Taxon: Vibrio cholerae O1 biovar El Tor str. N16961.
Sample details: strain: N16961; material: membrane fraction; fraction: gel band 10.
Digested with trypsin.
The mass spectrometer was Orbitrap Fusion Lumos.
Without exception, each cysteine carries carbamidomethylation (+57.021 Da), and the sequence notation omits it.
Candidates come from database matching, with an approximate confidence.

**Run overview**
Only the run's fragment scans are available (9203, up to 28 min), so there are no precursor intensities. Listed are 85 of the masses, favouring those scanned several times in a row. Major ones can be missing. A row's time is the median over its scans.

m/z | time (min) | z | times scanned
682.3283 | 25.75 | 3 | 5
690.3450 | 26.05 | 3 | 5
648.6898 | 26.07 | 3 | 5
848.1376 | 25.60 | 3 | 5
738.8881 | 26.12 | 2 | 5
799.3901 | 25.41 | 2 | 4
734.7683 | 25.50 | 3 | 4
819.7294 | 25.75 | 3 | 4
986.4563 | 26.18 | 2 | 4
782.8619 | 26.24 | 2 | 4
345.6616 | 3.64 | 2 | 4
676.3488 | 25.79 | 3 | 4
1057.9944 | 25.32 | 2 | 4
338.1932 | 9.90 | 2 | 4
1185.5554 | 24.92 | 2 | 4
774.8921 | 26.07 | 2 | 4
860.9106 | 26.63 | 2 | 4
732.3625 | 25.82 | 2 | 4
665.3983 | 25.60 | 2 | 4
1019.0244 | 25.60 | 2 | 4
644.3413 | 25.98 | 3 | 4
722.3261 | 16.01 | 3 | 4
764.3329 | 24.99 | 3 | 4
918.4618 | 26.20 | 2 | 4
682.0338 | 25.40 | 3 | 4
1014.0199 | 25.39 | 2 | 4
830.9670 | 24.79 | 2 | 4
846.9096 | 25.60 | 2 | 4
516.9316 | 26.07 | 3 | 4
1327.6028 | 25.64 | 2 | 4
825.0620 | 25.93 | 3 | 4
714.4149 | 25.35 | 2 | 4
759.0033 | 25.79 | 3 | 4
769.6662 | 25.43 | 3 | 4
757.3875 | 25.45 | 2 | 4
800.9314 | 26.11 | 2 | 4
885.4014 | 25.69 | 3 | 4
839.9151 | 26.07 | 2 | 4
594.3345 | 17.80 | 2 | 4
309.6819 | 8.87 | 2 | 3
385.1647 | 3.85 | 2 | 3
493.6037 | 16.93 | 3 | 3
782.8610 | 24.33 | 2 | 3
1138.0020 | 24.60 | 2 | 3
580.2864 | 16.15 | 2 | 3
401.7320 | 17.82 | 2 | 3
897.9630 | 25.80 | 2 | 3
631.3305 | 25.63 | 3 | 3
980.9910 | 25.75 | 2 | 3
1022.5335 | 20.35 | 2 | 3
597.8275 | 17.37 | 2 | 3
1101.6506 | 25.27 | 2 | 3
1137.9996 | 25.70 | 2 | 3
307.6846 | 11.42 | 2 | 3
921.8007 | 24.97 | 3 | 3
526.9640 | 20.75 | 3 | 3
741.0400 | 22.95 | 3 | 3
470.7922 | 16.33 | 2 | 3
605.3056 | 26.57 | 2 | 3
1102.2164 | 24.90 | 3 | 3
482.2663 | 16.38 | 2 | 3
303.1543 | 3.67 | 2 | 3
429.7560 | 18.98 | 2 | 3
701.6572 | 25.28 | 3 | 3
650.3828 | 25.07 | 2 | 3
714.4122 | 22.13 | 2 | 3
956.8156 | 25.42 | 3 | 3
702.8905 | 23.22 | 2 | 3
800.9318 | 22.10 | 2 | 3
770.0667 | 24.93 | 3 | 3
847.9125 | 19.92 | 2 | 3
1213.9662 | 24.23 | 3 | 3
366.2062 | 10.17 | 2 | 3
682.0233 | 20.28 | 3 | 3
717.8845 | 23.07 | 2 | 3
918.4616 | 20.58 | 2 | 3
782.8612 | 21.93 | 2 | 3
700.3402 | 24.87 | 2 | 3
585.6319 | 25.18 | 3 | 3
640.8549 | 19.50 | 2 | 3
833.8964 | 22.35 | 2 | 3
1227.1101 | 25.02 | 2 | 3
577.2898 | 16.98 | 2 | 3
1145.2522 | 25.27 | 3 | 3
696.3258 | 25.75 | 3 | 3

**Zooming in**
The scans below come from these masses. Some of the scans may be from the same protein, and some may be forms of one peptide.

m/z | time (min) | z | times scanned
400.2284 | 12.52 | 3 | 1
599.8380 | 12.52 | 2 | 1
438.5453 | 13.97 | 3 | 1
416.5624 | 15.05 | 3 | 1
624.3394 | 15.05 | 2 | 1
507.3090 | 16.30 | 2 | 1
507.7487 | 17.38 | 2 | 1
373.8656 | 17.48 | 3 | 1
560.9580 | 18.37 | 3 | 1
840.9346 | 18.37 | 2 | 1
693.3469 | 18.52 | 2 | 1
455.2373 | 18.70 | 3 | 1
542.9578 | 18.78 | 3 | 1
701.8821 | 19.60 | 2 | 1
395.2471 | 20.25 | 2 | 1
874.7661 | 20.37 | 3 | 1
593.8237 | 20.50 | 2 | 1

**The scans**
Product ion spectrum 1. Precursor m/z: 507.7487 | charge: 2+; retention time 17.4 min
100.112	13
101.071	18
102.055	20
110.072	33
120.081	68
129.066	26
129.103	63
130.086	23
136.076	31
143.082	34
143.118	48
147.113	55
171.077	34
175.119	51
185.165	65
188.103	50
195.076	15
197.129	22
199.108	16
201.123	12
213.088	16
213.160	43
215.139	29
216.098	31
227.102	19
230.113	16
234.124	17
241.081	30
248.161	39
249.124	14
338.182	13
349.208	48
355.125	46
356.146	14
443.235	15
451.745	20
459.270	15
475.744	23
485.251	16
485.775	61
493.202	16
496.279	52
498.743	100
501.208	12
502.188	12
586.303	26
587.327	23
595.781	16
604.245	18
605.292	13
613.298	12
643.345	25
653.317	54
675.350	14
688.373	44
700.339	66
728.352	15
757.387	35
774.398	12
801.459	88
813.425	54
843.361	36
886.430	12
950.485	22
Candidate peptides:
- QENFFTTK	99%
From: Hcp protein (VC_1415, H9L4Q3)
Marked peaks:
y1	147.113
y2	248.161
y3	349.208
y4	496.279
y5	643.345
y6	757.387
y7	886.430
y1-H2O	129.103
y1-NH3	130.086
b2-NH3	241.081
b3-NH3	355.125
b4-H2O	501.208
a1	101.071
a2	230.113
prec-H2O^2	498.743
imm(E)	102.055
imm(F)	120.081
Probable co-eluting peptide: NTPEEHLNTFYR, charge 3, m/z 507.58; its peaks: y1 175.119, b2 216.098, y2 338.182, y3 485.251, y4 586.303, y5 700.339, y6 813.425, y7 950.485

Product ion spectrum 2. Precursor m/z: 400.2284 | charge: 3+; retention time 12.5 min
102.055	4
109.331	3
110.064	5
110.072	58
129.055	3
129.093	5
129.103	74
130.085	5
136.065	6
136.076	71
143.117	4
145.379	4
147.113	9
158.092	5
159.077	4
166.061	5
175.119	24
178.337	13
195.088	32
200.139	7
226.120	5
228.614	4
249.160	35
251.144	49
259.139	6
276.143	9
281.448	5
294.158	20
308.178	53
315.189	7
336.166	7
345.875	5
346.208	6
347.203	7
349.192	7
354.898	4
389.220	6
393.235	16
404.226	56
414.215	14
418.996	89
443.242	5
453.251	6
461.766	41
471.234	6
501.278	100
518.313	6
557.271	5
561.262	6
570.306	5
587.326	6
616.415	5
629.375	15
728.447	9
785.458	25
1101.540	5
Candidate peptides:
- YLHGVKPGATR	99%
From: RNA chaperone ProQ (proQ, Q9KRY6)
Marked peaks:
y1	175.119
y3	347.203
y4	404.226
y5	501.278
y5^2	251.144
y6	629.375
y6^2	315.189
y7	728.447
y8	785.458
y8^2	393.235
y9^2	461.766
y9^3	308.178
y10^2	518.313
y10^3	345.875
b3	414.215
b4	471.234
b5	570.306
y1-NH3	158.092
b7-H2O^2	389.220
b9-H2O^2	453.251
a2	249.160
a4	443.242
int HG	195.088
int PGA	226.120
int HGV	294.158
imm(H)	110.072
imm(Y)	136.076
y10^3+i	346.208

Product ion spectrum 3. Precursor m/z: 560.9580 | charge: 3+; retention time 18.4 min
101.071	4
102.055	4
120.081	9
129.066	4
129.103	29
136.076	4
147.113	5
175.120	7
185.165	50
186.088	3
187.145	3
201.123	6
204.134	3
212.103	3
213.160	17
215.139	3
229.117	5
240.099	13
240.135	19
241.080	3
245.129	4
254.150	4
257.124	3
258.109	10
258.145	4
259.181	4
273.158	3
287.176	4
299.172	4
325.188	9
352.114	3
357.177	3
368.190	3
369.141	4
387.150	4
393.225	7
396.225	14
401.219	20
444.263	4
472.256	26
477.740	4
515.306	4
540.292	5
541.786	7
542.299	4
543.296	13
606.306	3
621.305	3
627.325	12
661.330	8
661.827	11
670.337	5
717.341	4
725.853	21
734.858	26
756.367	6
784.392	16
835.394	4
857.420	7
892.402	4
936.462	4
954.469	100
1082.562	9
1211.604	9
Candidate peptides:
- IVEQEKPTESFFAR	99%
From: Signal recognition particle receptor FtsY (ftsY, Q9KVJ6)
Marked peaks:
y1	175.120
y3	393.225
y4	540.292
y5	627.325
y6	756.367
y7	857.420
y8	954.469
y8^2	477.740
y9	1082.562
y9^2	541.786
y10	1211.604
y10^2	606.306
y11^2	670.337
y12^2	734.858
y13^2	784.392
b2	213.160
y8-H2O	936.462
y11-H2O^2	661.330
y11-NH3^2	661.827
y12-H2O^2	725.853
a2	185.165
int VE-CO	201.123
int VE	229.117
int EQ-H2O	240.099
int EK-H2O	240.135
int EQ	258.109
int EK	258.145
int VEQ	357.177
int EQE-H2O	369.141
int EQE	387.150
imm(Q)	101.071
imm(E)	102.055
imm(F)	120.081

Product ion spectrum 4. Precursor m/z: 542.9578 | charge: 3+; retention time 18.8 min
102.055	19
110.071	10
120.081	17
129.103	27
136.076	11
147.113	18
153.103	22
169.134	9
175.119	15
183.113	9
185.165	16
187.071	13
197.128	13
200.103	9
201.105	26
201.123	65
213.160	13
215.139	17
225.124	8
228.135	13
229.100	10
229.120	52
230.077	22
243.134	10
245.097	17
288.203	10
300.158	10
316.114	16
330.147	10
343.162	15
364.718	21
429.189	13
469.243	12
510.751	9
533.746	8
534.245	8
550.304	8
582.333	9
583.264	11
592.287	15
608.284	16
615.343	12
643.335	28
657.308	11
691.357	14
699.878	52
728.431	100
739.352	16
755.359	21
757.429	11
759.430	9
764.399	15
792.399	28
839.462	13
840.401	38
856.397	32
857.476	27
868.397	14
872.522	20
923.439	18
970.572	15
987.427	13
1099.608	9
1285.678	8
Candidate peptides:
- VELGEELEPQDKLK	99%
From: Acetyl-coenzyme A carboxylase carboxyl transferase subunit beta (accD, Q9KTA3)
Marked peaks:
y1	147.113
y6	728.431
y6^2	364.718
y7	857.476
y8	970.572
y9	1099.608
y9^2	550.304
y11	1285.678
y11^2	643.335
y12^2	699.878
y13^2	764.399
b2	229.120
b6	657.308
y1-H2O	129.103
y7-H2O	839.462
y12-NH3^2	691.357
a2	201.123
int ELG	300.158
int GEE	316.114
int PQDK	469.243
imm(E)	102.055

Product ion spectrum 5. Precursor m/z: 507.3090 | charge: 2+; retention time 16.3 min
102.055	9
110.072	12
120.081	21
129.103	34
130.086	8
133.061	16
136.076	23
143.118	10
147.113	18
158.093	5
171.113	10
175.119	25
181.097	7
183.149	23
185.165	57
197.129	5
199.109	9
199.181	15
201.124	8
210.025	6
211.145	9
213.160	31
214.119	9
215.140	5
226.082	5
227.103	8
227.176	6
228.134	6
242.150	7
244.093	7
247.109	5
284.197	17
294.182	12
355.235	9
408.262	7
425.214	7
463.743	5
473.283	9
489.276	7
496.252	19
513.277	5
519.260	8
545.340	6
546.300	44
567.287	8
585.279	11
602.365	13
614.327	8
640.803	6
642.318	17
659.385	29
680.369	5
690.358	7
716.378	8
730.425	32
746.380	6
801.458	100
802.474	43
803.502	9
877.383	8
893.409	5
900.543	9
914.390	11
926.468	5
Candidate peptides:
- IVAALGSVQR	99%
From: Mannosyl-transferase (VC_0260, H9L4R0)
Marked peaks:
y1	175.119
y4	489.276
y5	546.300
y6	659.385
y7	730.425
y8	801.458
b2	213.160
b3	284.197
b4	355.235
y1-NH3	158.093
a2	185.165
int VAA	242.150

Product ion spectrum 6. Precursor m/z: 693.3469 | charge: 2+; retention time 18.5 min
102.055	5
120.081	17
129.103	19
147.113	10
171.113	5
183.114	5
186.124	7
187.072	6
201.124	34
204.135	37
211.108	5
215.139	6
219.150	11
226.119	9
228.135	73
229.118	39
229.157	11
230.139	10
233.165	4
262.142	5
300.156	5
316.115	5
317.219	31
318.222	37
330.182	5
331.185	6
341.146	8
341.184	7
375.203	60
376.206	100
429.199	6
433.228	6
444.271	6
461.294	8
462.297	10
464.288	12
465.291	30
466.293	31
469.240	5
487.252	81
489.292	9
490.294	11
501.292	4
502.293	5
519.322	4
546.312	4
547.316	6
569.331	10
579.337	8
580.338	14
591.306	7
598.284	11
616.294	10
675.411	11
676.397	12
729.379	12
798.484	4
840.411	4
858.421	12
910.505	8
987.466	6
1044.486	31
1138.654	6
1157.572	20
Relative to scan 4, the neutral mass is about 241.17 Da lighter. Recurring here: scan 4's b2 and y1. Shifted by that mass: scan 4's y6 to 487.252 (y4 here), y7 to 616.294 (y5 here), y9 to 858.421 (y7 here), y11 to 1044.486 (y9 here).
Candidate peptides:
- VELGEELEPQDK	90%
From: Acetyl-coenzyme A carboxylase carboxyl transferase subunit beta (accD, Q9KTA3)
Marked peaks:
y1	147.113
y2	262.142
y4	487.252
y5	616.294
y6	729.379
y7	858.421
y8	987.466
y9	1044.486
y10	1157.572
b2	229.118
y1-H2O	129.103
y4-H2O	469.240
y5-H2O	598.284
y7-H2O	840.411
b2-H2O	211.108
a2	201.124
int ELG	300.156
int GEE	316.115
int PQD	341.146
int ELGE	429.199
imm(E)	102.055

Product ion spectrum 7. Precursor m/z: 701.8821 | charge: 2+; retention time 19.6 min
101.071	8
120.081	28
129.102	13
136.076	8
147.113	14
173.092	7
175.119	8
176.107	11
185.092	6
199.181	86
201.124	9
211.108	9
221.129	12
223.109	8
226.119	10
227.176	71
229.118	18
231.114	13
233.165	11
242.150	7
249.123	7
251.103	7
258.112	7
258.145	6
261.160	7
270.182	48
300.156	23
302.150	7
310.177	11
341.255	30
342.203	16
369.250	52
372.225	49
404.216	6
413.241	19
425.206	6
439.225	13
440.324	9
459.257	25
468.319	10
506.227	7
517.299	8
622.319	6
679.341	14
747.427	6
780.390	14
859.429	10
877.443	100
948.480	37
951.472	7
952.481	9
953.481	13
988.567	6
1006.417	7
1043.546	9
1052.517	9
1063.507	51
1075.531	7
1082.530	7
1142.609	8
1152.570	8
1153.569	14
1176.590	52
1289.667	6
Candidate peptides:
- ILLDAPTGYSPQK	99%
From: Mannosyl-transferase (VC_0260, H9L4R0)
Marked peaks:
y1	147.113
y3	372.225
y4	459.257
y5	622.319
y6	679.341
y7	780.390
y8	877.443
y8^2	439.225
y9	948.480
y10	1063.507
y11	1176.590
y12	1289.667
b2	227.176
y1-H2O	129.102
y2-NH3	258.145
y8-H2O	859.429
a2	199.181
int SP	185.092
int LD-CO	201.124
int YS-CO	223.109
int PQ	226.119
int LD	229.118
int YS	251.103
int LDA	300.156
int LLD	342.203
int LLDA	413.241
int PTGYS	506.227
imm(Q)	101.071
imm(Y)	136.076

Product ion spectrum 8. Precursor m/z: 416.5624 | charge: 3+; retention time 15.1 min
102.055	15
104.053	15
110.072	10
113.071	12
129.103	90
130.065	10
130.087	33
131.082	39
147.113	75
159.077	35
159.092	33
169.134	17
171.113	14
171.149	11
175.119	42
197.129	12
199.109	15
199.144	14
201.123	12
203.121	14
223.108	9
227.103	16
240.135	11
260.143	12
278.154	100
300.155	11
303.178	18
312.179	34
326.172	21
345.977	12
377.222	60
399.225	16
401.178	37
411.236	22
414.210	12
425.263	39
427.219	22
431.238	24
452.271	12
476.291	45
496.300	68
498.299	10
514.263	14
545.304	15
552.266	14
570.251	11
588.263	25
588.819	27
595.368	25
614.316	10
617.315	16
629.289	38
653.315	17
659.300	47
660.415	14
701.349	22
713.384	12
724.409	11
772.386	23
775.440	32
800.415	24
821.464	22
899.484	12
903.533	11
Candidate peptides:
- ASGEKDALVVMK	99%
From: Acetyl-coenzyme A carboxylase carboxyl transferase subunit beta (accD, Q9KTA3)
Marked peaks:
y1	147.113
y2	278.154
y3	377.222
y4	476.291
y6	660.415
y7	775.440
y8	903.533
y8^2	452.271
y10^2	545.304
y11^2	588.819
b2	159.077
b6	588.263
b7	659.300
b8	772.386
y1-H2O	129.103
y1-NH3	130.087
y2-H2O	260.143
b6-H2O	570.251
a2	131.082
int VV-CO	171.149
int VV	199.144
int DAL	300.155
int DALV	399.225
imm(E)	102.055
imm(M)	104.053

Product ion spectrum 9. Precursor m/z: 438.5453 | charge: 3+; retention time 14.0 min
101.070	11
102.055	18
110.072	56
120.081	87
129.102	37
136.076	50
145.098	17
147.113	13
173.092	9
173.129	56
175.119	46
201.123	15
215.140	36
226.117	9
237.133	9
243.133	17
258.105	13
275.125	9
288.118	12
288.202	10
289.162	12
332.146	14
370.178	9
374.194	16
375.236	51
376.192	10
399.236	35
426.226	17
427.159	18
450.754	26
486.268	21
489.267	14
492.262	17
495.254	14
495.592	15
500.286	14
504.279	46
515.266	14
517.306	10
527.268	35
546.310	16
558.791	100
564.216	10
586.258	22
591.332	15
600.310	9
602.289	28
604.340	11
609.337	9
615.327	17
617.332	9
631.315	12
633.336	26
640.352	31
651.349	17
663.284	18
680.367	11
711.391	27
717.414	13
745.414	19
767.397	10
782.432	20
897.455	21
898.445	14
Candidate peptides:
- VHHSSDFESLR	99%
From: Mannosyl-transferase (VC_0260, H9L4R0)
Marked peaks:
y1	175.119
y2	288.202
y3	375.236
y4	504.279
y5	651.349
b2	237.133
b3	374.194
b6	663.284
b6^2	332.146
y4-H2O	486.268
y5-H2O	633.336
int HSSD	427.159
imm(E)	102.055
imm(H)	110.072
imm(F)	120.081

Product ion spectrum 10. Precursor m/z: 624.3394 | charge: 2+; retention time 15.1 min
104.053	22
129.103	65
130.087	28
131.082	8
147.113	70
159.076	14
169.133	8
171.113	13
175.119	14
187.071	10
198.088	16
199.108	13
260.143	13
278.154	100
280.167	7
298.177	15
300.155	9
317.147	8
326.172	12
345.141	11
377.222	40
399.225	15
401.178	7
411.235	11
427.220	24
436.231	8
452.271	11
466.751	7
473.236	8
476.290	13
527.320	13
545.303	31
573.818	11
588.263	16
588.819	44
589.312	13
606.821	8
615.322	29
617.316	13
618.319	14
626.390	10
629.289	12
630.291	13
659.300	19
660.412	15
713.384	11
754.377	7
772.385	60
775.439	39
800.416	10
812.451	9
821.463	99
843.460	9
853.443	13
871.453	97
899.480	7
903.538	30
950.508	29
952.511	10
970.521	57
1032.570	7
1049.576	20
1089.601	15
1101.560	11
The same neutral mass as scan 8, at another charge and at about the same time. Recurring here: scan 8's y3, y4, y6, y7, y8, y8^2, y10^2 and y11^2.
Candidate peptides:
- ASGEKDALVVMK	99%
From: Acetyl-coenzyme A carboxylase carboxyl transferase subunit beta (accD, Q9KTA3)
Marked peaks:
y1	147.113
y2	278.154
y3	377.222
y4	476.290
y6	660.412
y7	775.439
y8	903.538
y8^2	452.271
y9	1032.570
y10	1089.601
y10^2	545.303
y11^2	588.819
b2	159.076
b4	345.141
b5	473.236
b6	588.263
b7	659.300
b8	772.385
b9	871.453
b9^2	436.231
b10	970.521
b11	1101.560
y1-H2O	129.103
y1-NH3	130.087
y2-H2O	260.143
b3-H2O	198.088
b8-H2O	754.377
b9-H2O	853.443
b10-H2O	952.511
a2	131.082
a4	317.147
a9	843.460
int GE	187.071
int DAL	300.155
int DALV	399.225
imm(M)	104.053

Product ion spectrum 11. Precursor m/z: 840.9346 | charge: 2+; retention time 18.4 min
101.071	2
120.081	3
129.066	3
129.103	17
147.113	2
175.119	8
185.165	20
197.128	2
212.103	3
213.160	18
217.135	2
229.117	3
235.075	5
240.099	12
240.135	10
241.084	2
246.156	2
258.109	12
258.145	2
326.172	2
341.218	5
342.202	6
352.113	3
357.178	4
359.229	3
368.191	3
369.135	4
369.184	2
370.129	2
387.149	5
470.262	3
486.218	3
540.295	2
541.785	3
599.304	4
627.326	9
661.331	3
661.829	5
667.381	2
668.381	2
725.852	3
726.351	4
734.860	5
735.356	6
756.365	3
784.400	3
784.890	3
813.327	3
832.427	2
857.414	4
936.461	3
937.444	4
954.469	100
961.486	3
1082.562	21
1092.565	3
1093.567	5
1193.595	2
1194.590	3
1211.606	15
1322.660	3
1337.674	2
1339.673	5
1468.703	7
Same neutral mass as scan 3, at another charge and at about the same time. Shared peaks include scan 3's y6, y7, y8, y9, y9^2, y10, y12^2 and y13^2.
Candidate peptides:
- IVEQEKPTESFFAR	99%
From: Signal recognition particle receptor FtsY (ftsY, Q9KVJ6)
Marked peaks:
y1	175.119
y2	246.156
y4	540.295
y5	627.326
y6	756.365
y7	857.414
y8	954.469
y9	1082.562
y9^2	541.785
y10	1211.606
y11	1339.673
y12	1468.703
y12^2	734.860
y13^2	784.400
b2	213.160
b3	342.202
b4	470.262
b5	599.304
y8-H2O	936.461
y8-NH3	937.444
y10-H2O	1193.595
y10-NH3	1194.590
y11-H2O^2	661.331
y11-NH3^2	661.829
y12-H2O^2	725.852
y12-NH3^2	726.351
a2	185.165
prec-NH3^2	832.427
int VE	229.117
int EQ-H2O	240.099
int EK-H2O	240.135
int EQ	258.109
int EK	258.145
int VEQ	357.178
int EQE	387.149
int VEQE	486.218
imm(Q)	101.071
imm(F)	120.081
y12^2+i	735.356

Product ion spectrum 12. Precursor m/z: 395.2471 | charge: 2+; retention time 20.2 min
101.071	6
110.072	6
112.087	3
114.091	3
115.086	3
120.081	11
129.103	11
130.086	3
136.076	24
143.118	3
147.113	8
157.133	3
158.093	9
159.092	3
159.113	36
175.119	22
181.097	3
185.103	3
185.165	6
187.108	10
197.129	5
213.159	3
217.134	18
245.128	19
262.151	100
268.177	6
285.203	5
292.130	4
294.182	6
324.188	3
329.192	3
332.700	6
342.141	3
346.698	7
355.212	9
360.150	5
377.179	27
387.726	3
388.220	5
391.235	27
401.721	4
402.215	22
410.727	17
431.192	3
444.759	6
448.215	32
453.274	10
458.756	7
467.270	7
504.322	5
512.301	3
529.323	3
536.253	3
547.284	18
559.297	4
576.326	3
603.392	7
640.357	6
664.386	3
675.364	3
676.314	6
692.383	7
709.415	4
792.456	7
Candidate peptides:
- SVVLPFK	98%
From: Glutamine amidotransferase type-2 domain-containing protein (VC_A0225, Q9KMU4)
Marked peaks:
y1	147.113
y2	294.182
y3	391.235
y4	504.322
y5	603.392
b2	187.108
y1-H2O	129.103
y1-NH3	130.086
a2	159.113
imm(F)	120.081
Probable co-eluting peptide: KRPFYQIVVADSR, charge 4, m/z 395.47; its peaks: y1 175.119, y2 262.151, b2 285.203, y3 377.179, y4 448.215, b4 529.323, y5 547.284

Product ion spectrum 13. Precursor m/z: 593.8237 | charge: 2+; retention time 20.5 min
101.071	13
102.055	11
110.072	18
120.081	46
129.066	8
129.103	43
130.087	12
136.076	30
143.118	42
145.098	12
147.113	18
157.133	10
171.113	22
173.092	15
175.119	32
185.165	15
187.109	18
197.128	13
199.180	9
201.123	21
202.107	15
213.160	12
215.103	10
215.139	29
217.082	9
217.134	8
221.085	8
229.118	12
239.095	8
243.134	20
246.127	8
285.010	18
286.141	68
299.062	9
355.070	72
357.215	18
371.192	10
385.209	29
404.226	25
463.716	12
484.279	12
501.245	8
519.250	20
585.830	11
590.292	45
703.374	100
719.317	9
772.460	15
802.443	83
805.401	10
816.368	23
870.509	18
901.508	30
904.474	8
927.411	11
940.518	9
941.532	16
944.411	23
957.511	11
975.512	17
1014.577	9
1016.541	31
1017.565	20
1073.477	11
Candidate peptides:
- GIDVVIADTAGR	99%
From: Signal recognition particle receptor FtsY (ftsY, Q9KVJ6)
Marked peaks:
y1	175.119
y4	404.226
y5	519.250
y6	590.292
y7	703.374
y8	802.443
y9	901.508
y10	1016.541
b2	171.113
b3	286.141
b4	385.209
b5	484.279
y5-H2O	501.245
a2	143.118
a4	357.215
int AG-CO	101.071
int AG	129.066
int TA-CO	145.098
int TA	173.092
int VI-CO	185.165
int DV-CO	187.109
int ID-CO	201.123
int VI	213.160
int DV	215.103
int DT	217.082
int ID	229.118

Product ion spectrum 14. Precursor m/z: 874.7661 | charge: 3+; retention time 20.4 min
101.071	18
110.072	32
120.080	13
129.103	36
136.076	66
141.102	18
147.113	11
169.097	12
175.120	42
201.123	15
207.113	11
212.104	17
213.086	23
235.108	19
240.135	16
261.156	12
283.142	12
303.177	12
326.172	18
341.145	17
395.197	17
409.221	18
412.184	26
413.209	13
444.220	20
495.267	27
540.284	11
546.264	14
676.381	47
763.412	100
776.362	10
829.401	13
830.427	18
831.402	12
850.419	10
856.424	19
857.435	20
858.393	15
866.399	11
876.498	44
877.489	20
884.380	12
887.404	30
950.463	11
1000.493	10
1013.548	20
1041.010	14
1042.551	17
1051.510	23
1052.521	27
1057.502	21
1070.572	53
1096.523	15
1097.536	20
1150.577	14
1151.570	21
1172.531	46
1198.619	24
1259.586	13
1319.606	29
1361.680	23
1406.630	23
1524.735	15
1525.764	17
Candidate peptides: unassigned
Several fragments fit a peptide of similar m/z: APNEKDGGDLVYYQGHISPGIYAR, charge 3, m/z 874.10; its peaks: b2 169.097, y1 175.120, b3 283.142, y3 409.221, b4 412.184, y6 676.381, y7 763.412, y8 876.498, b9 884.380, y9 1013.548, y10 1070.572, b11 1096.523, b12 1259.586

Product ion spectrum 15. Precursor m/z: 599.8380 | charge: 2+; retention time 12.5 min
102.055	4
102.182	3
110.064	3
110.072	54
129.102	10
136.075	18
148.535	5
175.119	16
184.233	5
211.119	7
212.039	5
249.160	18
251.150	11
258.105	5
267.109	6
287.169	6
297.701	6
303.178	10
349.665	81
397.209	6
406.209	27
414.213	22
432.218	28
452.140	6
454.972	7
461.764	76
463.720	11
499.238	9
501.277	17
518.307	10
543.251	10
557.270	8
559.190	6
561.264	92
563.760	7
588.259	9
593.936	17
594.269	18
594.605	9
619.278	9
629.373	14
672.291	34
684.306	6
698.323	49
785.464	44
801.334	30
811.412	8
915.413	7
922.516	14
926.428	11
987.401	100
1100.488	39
Same neutral mass as scan 2, at another charge and at about the same time. Shared peaks include that scan's b3, y1, y5, y6, y8, y9^2 and y10^2.
Candidate peptides:
- YLHGVKPGATR	99%
From: RNA chaperone ProQ (proQ, Q9KRY6)
Marked peaks:
y1	175.119
y5	501.277
y6	629.373
y8	785.464
y9	922.516
y9^2	461.764
y10^2	518.307
b3	414.213
a2	249.160
imm(H)	110.072
imm(Y)	136.075

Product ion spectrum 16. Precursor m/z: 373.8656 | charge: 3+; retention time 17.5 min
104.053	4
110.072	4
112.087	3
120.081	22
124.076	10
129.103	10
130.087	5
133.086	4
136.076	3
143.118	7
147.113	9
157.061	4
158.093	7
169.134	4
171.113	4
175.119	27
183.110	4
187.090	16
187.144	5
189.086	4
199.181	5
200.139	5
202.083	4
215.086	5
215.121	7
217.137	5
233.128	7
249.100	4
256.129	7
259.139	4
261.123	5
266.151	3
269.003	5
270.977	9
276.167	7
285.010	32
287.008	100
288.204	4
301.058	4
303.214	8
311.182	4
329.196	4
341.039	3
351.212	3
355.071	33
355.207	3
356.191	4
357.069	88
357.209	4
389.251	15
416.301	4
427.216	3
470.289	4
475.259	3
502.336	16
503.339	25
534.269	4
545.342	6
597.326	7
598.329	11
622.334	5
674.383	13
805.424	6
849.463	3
Candidate peptides:
- SNLMEELRK	90%
From: Signal recognition particle receptor FtsY (ftsY, Q9KVJ6)
Marked peaks:
y1	147.113
y2	303.214
y3	416.301
y4	545.342
y5	674.383
y6	805.424
b2	202.083
y1-H2O	129.103
y1-NH3	130.087
y3-NH3^2	200.139
imm(M)	104.053
imm(R-NH3)	112.087

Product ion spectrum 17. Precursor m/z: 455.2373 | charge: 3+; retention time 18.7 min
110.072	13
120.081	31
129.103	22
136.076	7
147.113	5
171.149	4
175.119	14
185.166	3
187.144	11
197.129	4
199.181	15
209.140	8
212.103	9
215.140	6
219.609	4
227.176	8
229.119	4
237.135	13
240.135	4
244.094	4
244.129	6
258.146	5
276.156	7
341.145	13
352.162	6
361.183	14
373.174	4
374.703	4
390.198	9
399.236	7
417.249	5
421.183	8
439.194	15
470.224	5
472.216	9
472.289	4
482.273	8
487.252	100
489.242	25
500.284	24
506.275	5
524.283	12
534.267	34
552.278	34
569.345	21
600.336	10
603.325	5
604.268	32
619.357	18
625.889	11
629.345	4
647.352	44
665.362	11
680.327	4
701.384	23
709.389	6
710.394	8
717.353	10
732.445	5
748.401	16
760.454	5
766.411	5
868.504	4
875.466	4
Candidate peptides:
- RLETFLDQGER	99%
From: Acetyl-coenzyme A carboxylase carboxyl transferase subunit beta (accD, Q9KTA3)
Marked peaks:
y1	175.119
y3	361.183
y4	489.242
y5	604.268
y6	717.353
b3	399.236
b4	500.284
b5	647.352
b7	875.466
y4-NH3	472.216
b4-H2O	482.273
b5-H2O	629.345
a4	472.289
a5	619.357
imm(F)	120.081
Probable co-eluting peptide: HVDSLITIPNEK, charge 3, m/z 455.92; its peaks: y1 147.113, b2 237.135, y2 276.156, b3 352.162, y3 390.198, b4 439.194, y4 487.252, b5 552.278, y5 600.336, b6 665.362, y6 701.384, b7 766.411

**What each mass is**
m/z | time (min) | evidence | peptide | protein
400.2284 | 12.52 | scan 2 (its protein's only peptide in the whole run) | YLHGVKPGATR | proQ (rests on one peptide)
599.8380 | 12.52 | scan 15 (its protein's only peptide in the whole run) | YLHGVKPGATR | proQ (rests on one peptide)
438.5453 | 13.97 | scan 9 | VHHSSDFESLR | Mannosyl-transferase (H9L4R0)
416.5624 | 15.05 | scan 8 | ASGEKDALVVMK | accD
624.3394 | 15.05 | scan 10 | ASGEKDALVVMK | accD
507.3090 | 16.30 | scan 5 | IVAALGSVQR | Mannosyl-transferase (H9L4R0)
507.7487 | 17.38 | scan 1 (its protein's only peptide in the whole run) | QENFFTTK | Hcp protein (H9L4Q3) (rests on one peptide)
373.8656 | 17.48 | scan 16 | SNLMEELRK | ftsY
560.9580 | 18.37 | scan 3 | IVEQEKPTESFFAR | ftsY
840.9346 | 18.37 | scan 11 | IVEQEKPTESFFAR | ftsY
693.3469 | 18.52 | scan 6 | VELGEELEPQDK | accD
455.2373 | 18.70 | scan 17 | RLETFLDQGER | accD
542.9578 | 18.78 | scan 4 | VELGEELEPQDKLK | accD
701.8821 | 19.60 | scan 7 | ILLDAPTGYSPQK | Mannosyl-transferase (H9L4R0)
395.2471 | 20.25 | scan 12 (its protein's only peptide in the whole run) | SVVLPFK | Glutamine amidotransferase type-2 domain-containing protein (Q9KMU4) (rests on one peptide)
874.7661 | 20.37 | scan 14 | no label | -
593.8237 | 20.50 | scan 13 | GIDVVIADTAGR | ftsY

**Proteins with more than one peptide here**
- Scans 3, 11, 13 and 16: 3 peptides of Signal recognition particle receptor FtsY (ftsY, Q9KVJ6). These scans cover residues 78-91, 269-280 and 285-293 of its 391 residues.
- Scans 4, 6, 8, 10 and 17: 4 peptides of Acetyl-coenzyme A carboxylase carboxyl transferase subunit beta (accD, Q9KTA3). These scans cover residues 62-86 and 103-114 of its 308 residues.
- Scans 5, 7 and 9: 3 peptides of Mannosyl-transferase (VC_0260, H9L4R0). These scans cover residues 191-201, 339-348 and 609-621 of its 621 residues.